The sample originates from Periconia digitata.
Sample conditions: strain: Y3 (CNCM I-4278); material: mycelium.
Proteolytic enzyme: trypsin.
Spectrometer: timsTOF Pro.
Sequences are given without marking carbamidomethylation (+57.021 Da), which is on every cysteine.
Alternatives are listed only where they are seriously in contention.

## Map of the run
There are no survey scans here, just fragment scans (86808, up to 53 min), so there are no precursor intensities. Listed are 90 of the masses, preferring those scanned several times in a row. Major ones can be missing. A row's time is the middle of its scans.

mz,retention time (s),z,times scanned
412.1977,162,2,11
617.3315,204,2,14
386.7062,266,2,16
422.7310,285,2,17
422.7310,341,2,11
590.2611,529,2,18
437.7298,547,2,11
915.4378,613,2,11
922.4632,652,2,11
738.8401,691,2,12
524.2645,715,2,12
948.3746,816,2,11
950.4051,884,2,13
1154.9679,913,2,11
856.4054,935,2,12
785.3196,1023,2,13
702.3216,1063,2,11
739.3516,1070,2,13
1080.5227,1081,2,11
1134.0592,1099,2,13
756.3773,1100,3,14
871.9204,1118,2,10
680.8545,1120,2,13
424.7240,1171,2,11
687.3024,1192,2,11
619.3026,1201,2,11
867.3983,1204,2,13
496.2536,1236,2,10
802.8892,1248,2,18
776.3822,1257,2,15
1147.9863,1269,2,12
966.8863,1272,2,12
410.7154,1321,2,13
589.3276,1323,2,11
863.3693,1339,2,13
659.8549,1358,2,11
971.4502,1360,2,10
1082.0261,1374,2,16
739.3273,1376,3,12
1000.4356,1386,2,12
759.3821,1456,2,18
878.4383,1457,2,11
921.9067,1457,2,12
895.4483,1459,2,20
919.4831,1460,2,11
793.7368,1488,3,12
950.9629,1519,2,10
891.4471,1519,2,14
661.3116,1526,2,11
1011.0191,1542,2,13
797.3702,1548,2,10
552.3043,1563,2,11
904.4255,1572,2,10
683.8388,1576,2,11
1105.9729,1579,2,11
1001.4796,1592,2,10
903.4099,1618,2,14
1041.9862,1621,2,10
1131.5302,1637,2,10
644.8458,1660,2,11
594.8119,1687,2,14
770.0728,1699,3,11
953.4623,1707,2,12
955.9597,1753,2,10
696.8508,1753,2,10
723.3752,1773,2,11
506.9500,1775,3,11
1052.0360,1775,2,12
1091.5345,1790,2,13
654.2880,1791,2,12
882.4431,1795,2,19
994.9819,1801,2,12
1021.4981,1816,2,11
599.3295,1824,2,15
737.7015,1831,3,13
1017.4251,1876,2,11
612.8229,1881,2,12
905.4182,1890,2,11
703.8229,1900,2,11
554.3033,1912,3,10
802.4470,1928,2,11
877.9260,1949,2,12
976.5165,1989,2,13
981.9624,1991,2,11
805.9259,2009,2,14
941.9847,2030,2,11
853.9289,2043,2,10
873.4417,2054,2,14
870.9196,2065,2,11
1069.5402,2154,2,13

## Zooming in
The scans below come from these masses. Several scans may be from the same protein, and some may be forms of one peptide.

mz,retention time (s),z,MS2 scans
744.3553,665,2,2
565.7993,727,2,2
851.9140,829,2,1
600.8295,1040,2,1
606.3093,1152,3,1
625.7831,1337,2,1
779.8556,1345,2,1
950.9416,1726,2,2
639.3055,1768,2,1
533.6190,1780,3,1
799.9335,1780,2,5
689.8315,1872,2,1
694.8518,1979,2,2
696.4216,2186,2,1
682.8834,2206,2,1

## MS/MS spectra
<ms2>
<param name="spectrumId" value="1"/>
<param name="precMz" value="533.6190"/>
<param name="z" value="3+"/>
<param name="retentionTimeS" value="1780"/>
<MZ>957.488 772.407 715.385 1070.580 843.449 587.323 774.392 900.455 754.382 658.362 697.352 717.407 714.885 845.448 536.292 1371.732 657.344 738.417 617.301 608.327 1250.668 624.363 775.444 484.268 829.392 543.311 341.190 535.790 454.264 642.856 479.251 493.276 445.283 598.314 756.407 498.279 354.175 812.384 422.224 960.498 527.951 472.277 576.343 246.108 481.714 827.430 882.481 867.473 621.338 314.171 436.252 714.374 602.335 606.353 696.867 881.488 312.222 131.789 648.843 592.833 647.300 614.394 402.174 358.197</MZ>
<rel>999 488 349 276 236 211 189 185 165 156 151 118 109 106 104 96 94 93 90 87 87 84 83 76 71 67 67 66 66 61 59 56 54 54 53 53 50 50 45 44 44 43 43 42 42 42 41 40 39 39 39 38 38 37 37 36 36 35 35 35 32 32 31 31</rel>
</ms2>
Rank 1: GLGSTLLGGAGGAFVGHK, probability 0.99
From: Glycine zipper 2TM domain-containing protein (PDIGIT_LOCUS7132, A0A9W4UGW9)
Assigned peaks:
internal GST	246.108
y3	341.190
y7++	358.197
y9++	422.224
y11++	479.251
precursor-NH3+++	527.951
y12++	535.790
y5	587.323
b7-H2O	624.363
y14++	642.856
y6	658.362
y16++	714.885
y7	715.385
b9-H2O	738.417
y8	772.407
y9	843.449
y10	900.455
y11	957.488
y12	1070.580
y15	1371.732

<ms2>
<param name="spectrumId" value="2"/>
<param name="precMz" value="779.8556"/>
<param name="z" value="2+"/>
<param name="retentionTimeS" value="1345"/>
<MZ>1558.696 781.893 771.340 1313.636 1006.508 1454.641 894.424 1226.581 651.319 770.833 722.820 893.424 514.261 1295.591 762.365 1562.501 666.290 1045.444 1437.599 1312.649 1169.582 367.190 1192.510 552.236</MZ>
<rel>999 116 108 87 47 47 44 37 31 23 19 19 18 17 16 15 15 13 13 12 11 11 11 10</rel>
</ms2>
Rank 1: NMSGYLNQHFGYK, probability 0.99
From: Peptidase C14 caspase domain-containing protein (PDIGIT_LOCUS12226, A0A9W4UQE0)
Assigned peaks:
y3	367.190
y4	514.261
y5	651.319
b6	666.290
y12++	722.820
y6-NH3	762.365
precursor-NH3++	771.340
y7	893.424
y8	1006.508
b9	1045.444
y9	1169.582
b10	1192.510
y10	1226.581
y11-H2O	1295.591
y11	1313.636
precursor	1558.696

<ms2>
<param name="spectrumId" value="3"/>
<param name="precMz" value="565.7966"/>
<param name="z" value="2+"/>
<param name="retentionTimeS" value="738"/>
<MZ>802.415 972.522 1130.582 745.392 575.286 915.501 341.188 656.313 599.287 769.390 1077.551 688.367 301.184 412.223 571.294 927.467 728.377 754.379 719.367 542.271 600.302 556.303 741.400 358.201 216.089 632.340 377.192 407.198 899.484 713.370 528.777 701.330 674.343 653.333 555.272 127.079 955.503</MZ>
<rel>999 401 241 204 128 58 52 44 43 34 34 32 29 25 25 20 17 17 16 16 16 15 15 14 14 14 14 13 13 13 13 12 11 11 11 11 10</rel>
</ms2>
Rank 1: SAGLGGLYAHGK, probability 0.99
From: Glycine zipper 2TM domain-containing protein (PDIGIT_LOCUS7132, A0A9W4UGW9)
Assigned peaks:
y3	341.188
y4	412.223
b7	556.303
y5	575.286
y6	688.367
b8	719.367
y7-NH3	728.377
y7	745.392
y8	802.415
y9	915.501
b10	927.467
y10-NH3	955.503
y10	972.522
precursor	1130.582

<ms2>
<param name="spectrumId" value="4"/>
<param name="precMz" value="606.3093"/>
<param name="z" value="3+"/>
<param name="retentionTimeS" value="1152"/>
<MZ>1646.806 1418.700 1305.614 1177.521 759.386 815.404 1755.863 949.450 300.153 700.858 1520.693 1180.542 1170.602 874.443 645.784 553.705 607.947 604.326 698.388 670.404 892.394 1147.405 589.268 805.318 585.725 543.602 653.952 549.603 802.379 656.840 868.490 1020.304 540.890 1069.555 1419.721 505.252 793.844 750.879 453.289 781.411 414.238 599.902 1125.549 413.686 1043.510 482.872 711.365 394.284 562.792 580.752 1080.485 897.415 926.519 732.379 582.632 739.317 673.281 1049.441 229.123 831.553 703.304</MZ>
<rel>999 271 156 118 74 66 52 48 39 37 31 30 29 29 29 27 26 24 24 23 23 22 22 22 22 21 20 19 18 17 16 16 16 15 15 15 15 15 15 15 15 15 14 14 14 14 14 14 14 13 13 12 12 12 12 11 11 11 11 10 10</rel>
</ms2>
Rank 1: AVEVLKPMGCQVEQTK, probability 0.99
From: Pentafunctional AROM polypeptide (PDIGIT_LOCUS15630, A0A9W4XSY2)
Assigned peaks:
b3	300.153
y4	505.252
y10-NH3++	580.752
y15+++	582.632
y10++	589.268
y5	604.326
b12++	656.840
y12-H2O++	700.858
y6	732.379
y13-NH3++	750.879
y13++	759.386
y14-NH3++	815.404
b8	868.490
y9	1080.485
y10	1177.521
y11	1305.614
y12	1418.700
y14	1646.806

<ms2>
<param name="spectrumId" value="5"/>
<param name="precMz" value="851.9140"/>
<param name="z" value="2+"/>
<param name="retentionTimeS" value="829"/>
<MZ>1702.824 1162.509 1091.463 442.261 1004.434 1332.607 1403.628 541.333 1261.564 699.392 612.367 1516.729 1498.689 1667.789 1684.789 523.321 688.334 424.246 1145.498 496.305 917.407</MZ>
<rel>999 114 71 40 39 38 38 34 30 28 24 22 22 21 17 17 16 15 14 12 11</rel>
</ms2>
Rank 1: SVLAAVASSNDSSHTTR, probability 0.99
From: Pentafunctional AROM polypeptide (PDIGIT_LOCUS15630, A0A9W4XSY2)
Assigned peaks:
b5-H2O	424.246
b5	442.261
b6-H2O	523.321
b6	541.333
b7	612.367
y6	688.334
b8	699.392
y8	917.407
y9	1004.434
y10	1091.463
y11	1162.509
y12	1261.564
y13	1332.607
y14	1403.628
y15	1516.729
precursor	1702.824

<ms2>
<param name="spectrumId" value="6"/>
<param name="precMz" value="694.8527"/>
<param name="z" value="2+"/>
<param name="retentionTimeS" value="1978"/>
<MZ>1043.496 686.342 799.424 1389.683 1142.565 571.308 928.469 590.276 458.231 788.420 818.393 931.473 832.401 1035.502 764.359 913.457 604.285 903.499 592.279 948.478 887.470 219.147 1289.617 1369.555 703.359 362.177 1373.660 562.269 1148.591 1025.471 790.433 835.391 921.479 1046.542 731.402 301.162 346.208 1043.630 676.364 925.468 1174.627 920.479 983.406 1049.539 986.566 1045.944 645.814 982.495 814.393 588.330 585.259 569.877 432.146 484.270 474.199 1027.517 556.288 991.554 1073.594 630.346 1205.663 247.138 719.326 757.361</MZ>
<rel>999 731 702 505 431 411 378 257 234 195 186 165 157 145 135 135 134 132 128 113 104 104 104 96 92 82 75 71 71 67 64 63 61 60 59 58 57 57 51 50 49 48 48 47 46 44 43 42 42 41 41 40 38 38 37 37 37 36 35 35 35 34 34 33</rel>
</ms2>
Rank 1: VFVDELDLPADR, probability 0.99
From: SNF5-domain-containing protein (PDIGIT_LOCUS568, A0A9W4XP89)
Assigned peaks:
a2	219.147
b2	247.138
b3	346.208
y4	458.231
y5	571.308
b5	590.276
y6	686.342
b6	703.359
y7	799.424
b7	818.393
b8-H2O	913.457
y8	928.469
b8	931.473
y9-H2O	1025.471
y9	1043.496
y10	1142.565
y11	1289.617
Likely also present: NQISLAEMITDR, charge 2, m/z 695.85; its peaks: y6 764.359, y7 835.391, y8 948.478, y9 1035.502, y10 1148.591

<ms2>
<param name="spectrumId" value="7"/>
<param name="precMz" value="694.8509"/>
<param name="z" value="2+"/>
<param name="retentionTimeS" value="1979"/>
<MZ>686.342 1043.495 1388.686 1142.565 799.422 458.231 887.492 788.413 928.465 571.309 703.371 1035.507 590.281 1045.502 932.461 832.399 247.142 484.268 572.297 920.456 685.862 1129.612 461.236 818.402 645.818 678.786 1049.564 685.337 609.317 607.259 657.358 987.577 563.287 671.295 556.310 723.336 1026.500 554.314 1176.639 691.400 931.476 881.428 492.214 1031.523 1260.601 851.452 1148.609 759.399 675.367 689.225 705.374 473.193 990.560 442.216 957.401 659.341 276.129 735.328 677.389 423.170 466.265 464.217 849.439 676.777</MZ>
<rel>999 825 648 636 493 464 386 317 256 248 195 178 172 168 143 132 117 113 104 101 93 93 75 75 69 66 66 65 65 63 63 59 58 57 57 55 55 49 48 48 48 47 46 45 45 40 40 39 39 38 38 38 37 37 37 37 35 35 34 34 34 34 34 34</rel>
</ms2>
Same precursor as scan 6 and at about the same time. Recurring here: that scan's b8, y4, y5, y6, y7, y8, y9 and y10.
Rank 1: VFVDELDLPADR, probability 0.99
From: SNF5-domain-containing protein (PDIGIT_LOCUS568, A0A9W4XP89)
Assigned peaks:
b2	247.142
y4	458.231
b4	461.236
y5	571.309
b5	590.281
a6	675.367
precursor-H2O++	685.862
y6	686.342
b6	703.371
y7	799.422
b7	818.402
y8	928.465
b8	931.476
y9	1043.495
y10	1142.565

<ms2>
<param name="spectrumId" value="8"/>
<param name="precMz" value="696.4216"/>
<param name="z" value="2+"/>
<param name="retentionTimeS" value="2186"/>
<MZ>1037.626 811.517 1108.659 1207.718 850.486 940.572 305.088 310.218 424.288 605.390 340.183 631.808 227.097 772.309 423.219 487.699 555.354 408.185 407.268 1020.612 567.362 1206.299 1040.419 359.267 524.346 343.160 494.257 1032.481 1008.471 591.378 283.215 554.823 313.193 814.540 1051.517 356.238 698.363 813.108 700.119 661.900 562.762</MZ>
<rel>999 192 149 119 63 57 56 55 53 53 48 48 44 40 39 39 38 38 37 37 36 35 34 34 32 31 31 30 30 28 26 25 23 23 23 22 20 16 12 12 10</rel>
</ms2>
Rank 1: ALVAPEPVLILEK, probability 0.90
From: Pentafunctional AROM polypeptide (PDIGIT_LOCUS15630, A0A9W4XSY2)
Assigned peaks:
y7	811.517
y8	940.572
y9-NH3	1020.612
y9	1037.626
y10	1108.659
y11	1207.718

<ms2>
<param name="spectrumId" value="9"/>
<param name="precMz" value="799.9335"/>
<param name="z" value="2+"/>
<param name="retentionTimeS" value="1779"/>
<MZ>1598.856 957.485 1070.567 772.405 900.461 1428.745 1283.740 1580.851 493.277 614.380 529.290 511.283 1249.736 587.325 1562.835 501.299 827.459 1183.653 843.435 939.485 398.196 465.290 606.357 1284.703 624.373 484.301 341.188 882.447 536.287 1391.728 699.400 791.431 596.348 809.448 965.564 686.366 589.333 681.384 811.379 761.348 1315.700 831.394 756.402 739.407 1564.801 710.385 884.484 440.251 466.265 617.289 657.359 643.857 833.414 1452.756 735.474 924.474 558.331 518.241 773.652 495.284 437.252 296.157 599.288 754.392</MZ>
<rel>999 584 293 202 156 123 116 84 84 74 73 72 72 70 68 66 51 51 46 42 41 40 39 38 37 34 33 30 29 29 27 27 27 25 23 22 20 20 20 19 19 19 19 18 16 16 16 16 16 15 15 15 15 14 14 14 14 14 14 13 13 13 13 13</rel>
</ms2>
The same neutral mass as scan 1, in a different charge state and at about the same time. Recurring here: scan 1's y3, y5, y8, y9, y10, y11 and y12.
Rank 1: GLGSTLLGGAGGAFVGHK, probability 0.99
From: Glycine zipper 2TM domain-containing protein (PDIGIT_LOCUS7132, A0A9W4UGW9)
Assigned peaks:
y3	341.188
b5-H2O	398.196
y4	440.251
a6	501.299
b6-H2O	511.283
b6	529.290
y5	587.325
b7-H2O	624.373
b8-H2O	681.384
y15++	686.366
b8	699.400
y8	772.405
precursor-NH3++	791.431
b10-H2O	809.448
b10	827.459
y9	843.435
b11	884.484
y10	900.461
y11	957.485
y12	1070.567
y13	1183.653
y14	1284.703
b16	1315.700
y16	1428.745
b17	1452.756
precursor	1598.856

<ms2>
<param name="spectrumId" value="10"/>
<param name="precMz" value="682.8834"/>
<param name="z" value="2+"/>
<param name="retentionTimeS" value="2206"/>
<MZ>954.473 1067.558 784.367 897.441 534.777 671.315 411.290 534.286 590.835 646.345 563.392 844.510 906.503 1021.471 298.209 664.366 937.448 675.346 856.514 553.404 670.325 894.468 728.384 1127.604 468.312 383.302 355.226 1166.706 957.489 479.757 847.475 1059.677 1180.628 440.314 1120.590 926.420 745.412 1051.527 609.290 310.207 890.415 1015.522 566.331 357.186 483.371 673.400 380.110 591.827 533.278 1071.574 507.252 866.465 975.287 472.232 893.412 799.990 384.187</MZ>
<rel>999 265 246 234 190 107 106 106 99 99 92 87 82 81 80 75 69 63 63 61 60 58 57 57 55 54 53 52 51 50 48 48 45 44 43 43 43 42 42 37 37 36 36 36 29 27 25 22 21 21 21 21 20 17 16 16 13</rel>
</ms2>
Rank 1: ALLIGINYFGQR, probability 0.99
From: Peptidase C14 caspase domain-containing protein (PDIGIT_LOCUS12226, A0A9W4UQE0)
Assigned peaks:
b3	298.209
b4	411.290
b5	468.312
y9++	534.286
b6-H2O	563.392
y10++	590.835
y5	670.325
y6	784.367
y7	897.441
y8-NH3	937.448
y8	954.473
y9	1067.558
y10	1180.628

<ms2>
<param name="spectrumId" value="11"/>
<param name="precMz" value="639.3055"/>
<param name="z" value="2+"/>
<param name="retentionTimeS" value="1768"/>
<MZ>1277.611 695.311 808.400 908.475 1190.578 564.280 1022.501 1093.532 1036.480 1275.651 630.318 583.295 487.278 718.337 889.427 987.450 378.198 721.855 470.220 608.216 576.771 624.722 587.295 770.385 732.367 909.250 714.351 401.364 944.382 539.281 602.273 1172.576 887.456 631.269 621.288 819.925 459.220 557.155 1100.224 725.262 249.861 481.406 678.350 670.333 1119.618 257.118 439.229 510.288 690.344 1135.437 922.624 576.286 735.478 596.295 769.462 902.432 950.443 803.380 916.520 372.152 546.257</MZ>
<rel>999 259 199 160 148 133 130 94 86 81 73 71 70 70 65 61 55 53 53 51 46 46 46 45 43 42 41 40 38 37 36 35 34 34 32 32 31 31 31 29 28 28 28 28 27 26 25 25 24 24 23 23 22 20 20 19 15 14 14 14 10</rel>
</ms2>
Rank 1: SPADVIMWSGSK, probability 0.99
From: Peptidase C14 caspase domain-containing protein (PDIGIT_LOCUS12226, A0A9W4UQE0)
Assigned peaks:
y4	378.198
b5	470.220
y5-H2O	546.257
y5	564.280
y11-NH3++	587.295
precursor-H2O++	630.318
y6	695.311
b7	714.351
y7	808.400
b9	987.450
y9	1022.501
y10	1093.532
y11-H2O	1172.576
y11	1190.578
precursor	1277.611

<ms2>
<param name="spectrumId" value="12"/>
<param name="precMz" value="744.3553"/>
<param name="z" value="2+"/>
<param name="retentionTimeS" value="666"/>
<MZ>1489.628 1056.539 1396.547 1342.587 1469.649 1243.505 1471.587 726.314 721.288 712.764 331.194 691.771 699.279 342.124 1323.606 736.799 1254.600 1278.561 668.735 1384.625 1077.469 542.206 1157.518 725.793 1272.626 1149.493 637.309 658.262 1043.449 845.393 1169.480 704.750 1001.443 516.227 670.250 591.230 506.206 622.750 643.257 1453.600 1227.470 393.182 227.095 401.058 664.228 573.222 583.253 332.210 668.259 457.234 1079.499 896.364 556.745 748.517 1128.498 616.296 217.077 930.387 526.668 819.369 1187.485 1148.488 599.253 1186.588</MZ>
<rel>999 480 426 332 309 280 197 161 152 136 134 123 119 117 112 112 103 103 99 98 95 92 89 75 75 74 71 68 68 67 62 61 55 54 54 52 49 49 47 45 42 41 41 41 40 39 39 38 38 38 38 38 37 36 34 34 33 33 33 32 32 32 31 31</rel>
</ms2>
Rank 1: SQSEPNTYHIPSK, probability 0.90
From: Pentafunctional AROM polypeptide (PDIGIT_LOCUS15630, A0A9W4XSY2)
Assigned peaks:
y3	331.194
b6	643.257
b7-H2O	726.314
y9	1056.539
b10	1157.518
b11	1254.600
y11	1272.626
b12-H2O	1323.606

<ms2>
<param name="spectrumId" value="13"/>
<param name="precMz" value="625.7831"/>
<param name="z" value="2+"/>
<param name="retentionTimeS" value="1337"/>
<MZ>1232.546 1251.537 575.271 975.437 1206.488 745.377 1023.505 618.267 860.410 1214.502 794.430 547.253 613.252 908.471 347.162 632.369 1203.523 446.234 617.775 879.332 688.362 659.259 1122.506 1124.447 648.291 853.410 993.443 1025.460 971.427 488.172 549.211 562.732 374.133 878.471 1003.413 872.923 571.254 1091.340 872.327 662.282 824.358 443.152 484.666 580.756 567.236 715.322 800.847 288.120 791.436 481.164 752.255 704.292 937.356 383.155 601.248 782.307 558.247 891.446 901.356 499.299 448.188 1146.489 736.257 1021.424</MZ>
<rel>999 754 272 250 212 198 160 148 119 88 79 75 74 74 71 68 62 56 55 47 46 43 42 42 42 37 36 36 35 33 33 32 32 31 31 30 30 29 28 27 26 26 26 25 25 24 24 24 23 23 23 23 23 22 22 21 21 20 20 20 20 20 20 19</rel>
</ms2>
Rank 1: QFDDGIEVDGR, probability 0.99
From: Pentafunctional AROM polypeptide (PDIGIT_LOCUS15630, A0A9W4XSY2)
Assigned peaks:
y3	347.162
b3-NH3	374.133
y4	446.234
b4-H2O	488.172
y5-NH3	558.247
y5	575.271
b6-NH3	659.259
y6	688.362
y7	745.377
y8	860.410
y9	975.437
y10	1122.506

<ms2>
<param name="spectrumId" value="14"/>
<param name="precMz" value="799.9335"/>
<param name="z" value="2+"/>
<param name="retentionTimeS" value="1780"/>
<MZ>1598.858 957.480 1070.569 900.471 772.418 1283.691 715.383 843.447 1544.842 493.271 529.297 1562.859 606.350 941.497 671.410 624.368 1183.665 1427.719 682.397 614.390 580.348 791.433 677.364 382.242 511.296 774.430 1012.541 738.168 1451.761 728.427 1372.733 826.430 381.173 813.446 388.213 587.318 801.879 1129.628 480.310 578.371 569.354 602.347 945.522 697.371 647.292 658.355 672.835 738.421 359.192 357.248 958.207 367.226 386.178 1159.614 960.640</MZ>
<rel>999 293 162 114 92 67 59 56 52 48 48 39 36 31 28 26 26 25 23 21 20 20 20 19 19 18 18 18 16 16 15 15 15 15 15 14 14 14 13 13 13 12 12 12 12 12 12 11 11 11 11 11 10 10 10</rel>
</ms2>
The same precursor as scan 9 and at about the same time. Shared peaks include scan 9's b6, y8, y9, y10, y11, y12 and y13.
Rank 1: GLGSTLLGGAGGAFVGHK, probability 0.99
From: Glycine zipper 2TM domain-containing protein (PDIGIT_LOCUS7132, A0A9W4UGW9)
Assigned peaks:
internal LGST	359.192
b6-H2O	511.296
b6	529.297
b7-H2O	624.368
y6	658.355
y15-H2O++	677.364
y7	715.383
b9-H2O	738.421
y8	772.418
precursor-NH3++	791.433
y9-NH3	826.430
y9	843.447
y10	900.471
b12	941.497
y11	957.480
b13	1012.541
y12	1070.569
b14	1159.614
y13	1183.665
precursor	1598.858

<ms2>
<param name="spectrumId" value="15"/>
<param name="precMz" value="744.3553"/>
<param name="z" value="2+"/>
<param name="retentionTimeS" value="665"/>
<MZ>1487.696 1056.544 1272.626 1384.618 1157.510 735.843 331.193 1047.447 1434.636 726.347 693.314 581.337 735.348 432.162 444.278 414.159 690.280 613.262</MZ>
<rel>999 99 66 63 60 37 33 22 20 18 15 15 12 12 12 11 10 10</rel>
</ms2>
The same precursor as scan 12 and at about the same time. Shared peaks include scan 12's b10, y3, y9 and y11.
Rank 1: SQSEPNTYHIPSK, probability 0.90
From: Pentafunctional AROM polypeptide (PDIGIT_LOCUS15630, A0A9W4XSY2)
Assigned peaks:
y3	331.193
b4-H2O	414.159
b4	432.162
y4	444.278
y5	581.337
internal PNTYHI	726.347
precursor-H2O++	735.348
precursor-NH3++	735.843
y9	1056.544
b10	1157.510
y11	1272.626
precursor	1487.696

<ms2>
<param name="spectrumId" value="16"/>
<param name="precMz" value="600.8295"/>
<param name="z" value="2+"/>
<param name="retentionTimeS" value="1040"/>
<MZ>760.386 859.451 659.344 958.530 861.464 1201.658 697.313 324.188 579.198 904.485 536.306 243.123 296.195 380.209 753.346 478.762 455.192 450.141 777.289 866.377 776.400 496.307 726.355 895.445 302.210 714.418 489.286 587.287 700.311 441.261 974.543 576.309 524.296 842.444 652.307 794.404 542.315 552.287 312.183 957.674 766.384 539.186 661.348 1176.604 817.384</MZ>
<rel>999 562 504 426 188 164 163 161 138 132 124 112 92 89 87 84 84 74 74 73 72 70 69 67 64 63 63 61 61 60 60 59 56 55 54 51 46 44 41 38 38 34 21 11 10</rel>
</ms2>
Rank 1: ELVVTGNGGNLK, probability 0.90
From: Pentafunctional AROM polypeptide (PDIGIT_LOCUS15630, A0A9W4XSY2)
Assigned peaks:
b3-H2O	324.188
b4	441.261
b5-H2O	524.296
y11++	536.306
b5	542.315
y7	659.344
y8	760.386
y9-NH3	842.444
y9	859.451
y10	958.530

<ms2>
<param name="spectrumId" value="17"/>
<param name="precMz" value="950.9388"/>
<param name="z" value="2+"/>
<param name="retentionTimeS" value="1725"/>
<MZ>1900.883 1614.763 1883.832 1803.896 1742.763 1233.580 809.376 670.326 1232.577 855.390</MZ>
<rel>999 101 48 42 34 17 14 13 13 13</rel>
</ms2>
Rank 1: GTQPDGLWEDSPETLQK, probability 0.60
From: Aminoglycoside phosphotransferase domain-containing protein (PDIGIT_LOCUS13812, A0A9W4UPM7), if the peptide is right
Assigned peaks:
b8	855.390
y10	1232.577
y10 M+1	1233.580
y14	1614.763
precursor	1900.883

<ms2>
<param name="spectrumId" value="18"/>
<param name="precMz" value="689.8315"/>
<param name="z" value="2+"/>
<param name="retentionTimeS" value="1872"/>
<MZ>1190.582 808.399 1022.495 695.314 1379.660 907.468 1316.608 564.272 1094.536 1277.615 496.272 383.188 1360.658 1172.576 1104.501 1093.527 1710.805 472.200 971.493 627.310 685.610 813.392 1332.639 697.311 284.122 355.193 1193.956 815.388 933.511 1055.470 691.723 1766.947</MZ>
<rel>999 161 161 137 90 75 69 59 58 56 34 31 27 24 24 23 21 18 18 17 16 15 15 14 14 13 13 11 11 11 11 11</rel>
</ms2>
Against scan 11, the neutral mass is about 101.05 Da heavier. Recurring here: scan 11's y5, y6, y7, y9, y10 and y11. Moved by the same mass: that scan's b7 to 815.388 (b8 here).
Rank 1: TSPADVIMWSGSK, probability 0.99
From: Peptidase C14 caspase domain-containing protein (PDIGIT_LOCUS12226, A0A9W4UQE0)
Assigned peaks:
internal PAD	284.122
internal PADV	383.188
b5	472.200
internal PADVI	496.272
y5	564.272
internal PADVIM	627.310
y6	695.314
y7	808.399
b8	815.388
y8	907.468
y9	1022.495
y10	1093.527
y11-H2O	1172.576
y11	1190.582
y12	1277.615

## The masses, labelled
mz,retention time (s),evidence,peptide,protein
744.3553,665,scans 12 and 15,SQSEPNTYHIPSK,Pentafunctional AROM polypeptide (A0A9W4XSY2)
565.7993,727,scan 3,SAGLGGLYAHGK,Glycine zipper 2TM domain-containing protein (A0A9W4UGW9)
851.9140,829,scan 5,SVLAAVASSNDSSHTTR,Pentafunctional AROM polypeptide (A0A9W4XSY2)
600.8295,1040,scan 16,ELVVTGNGGNLK,Pentafunctional AROM polypeptide (A0A9W4XSY2)
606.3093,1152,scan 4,AVEVLKPMGCQVEQTK,Pentafunctional AROM polypeptide (A0A9W4XSY2)
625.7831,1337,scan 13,QFDDGIEVDGR,Pentafunctional AROM polypeptide (A0A9W4XSY2)
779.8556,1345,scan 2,NMSGYLNQHFGYK,Peptidase C14 caspase domain-containing protein (A0A9W4UQE0)
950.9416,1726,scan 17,GTQPDGLWEDSPETLQK (uncertain),"Aminoglycoside phosphotransferase domain-containing protein (A0A9W4UPM7), if the peptide is right"
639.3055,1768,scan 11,SPADVIMWSGSK,Peptidase C14 caspase domain-containing protein (A0A9W4UQE0)
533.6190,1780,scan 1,GLGSTLLGGAGGAFVGHK,Glycine zipper 2TM domain-containing protein (A0A9W4UGW9)
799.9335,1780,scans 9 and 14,GLGSTLLGGAGGAFVGHK,Glycine zipper 2TM domain-containing protein (A0A9W4UGW9)
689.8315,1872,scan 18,TSPADVIMWSGSK,Peptidase C14 caspase domain-containing protein (A0A9W4UQE0)
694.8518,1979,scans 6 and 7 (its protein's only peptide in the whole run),VFVDELDLPADR,SNF5-domain-containing protein (A0A9W4XP89) (rests on one peptide)
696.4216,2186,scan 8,ALVAPEPVLILEK,Pentafunctional AROM polypeptide (A0A9W4XSY2)
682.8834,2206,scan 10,ALLIGINYFGQR,Peptidase C14 caspase domain-containing protein (A0A9W4UQE0)

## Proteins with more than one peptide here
- Scans 1, 3, 9 and 14: 2 peptides of Glycine zipper 2TM domain-containing protein (PDIGIT_LOCUS7132, A0A9W4UGW9). These scans cover residues 134-151 and 199-210 of its 237 residues.
- Scans 2, 10, 11 and 18: 4 peptides of Peptidase C14 caspase domain-containing protein (PDIGIT_LOCUS12226, A0A9W4UQE0). These scans cover residues 331-342, 354-366 and 541-553 of its 638 residues.
- Scans 4, 5, 8, 12, 13, 15 and 16: 6 peptides of Pentafunctional AROM polypeptide (PDIGIT_LOCUS15630, A0A9W4XSY2). These scans cover residues 470-481, 631-643, 691-706, 738-754, 785-795 and 822-834 of its 1603 residues.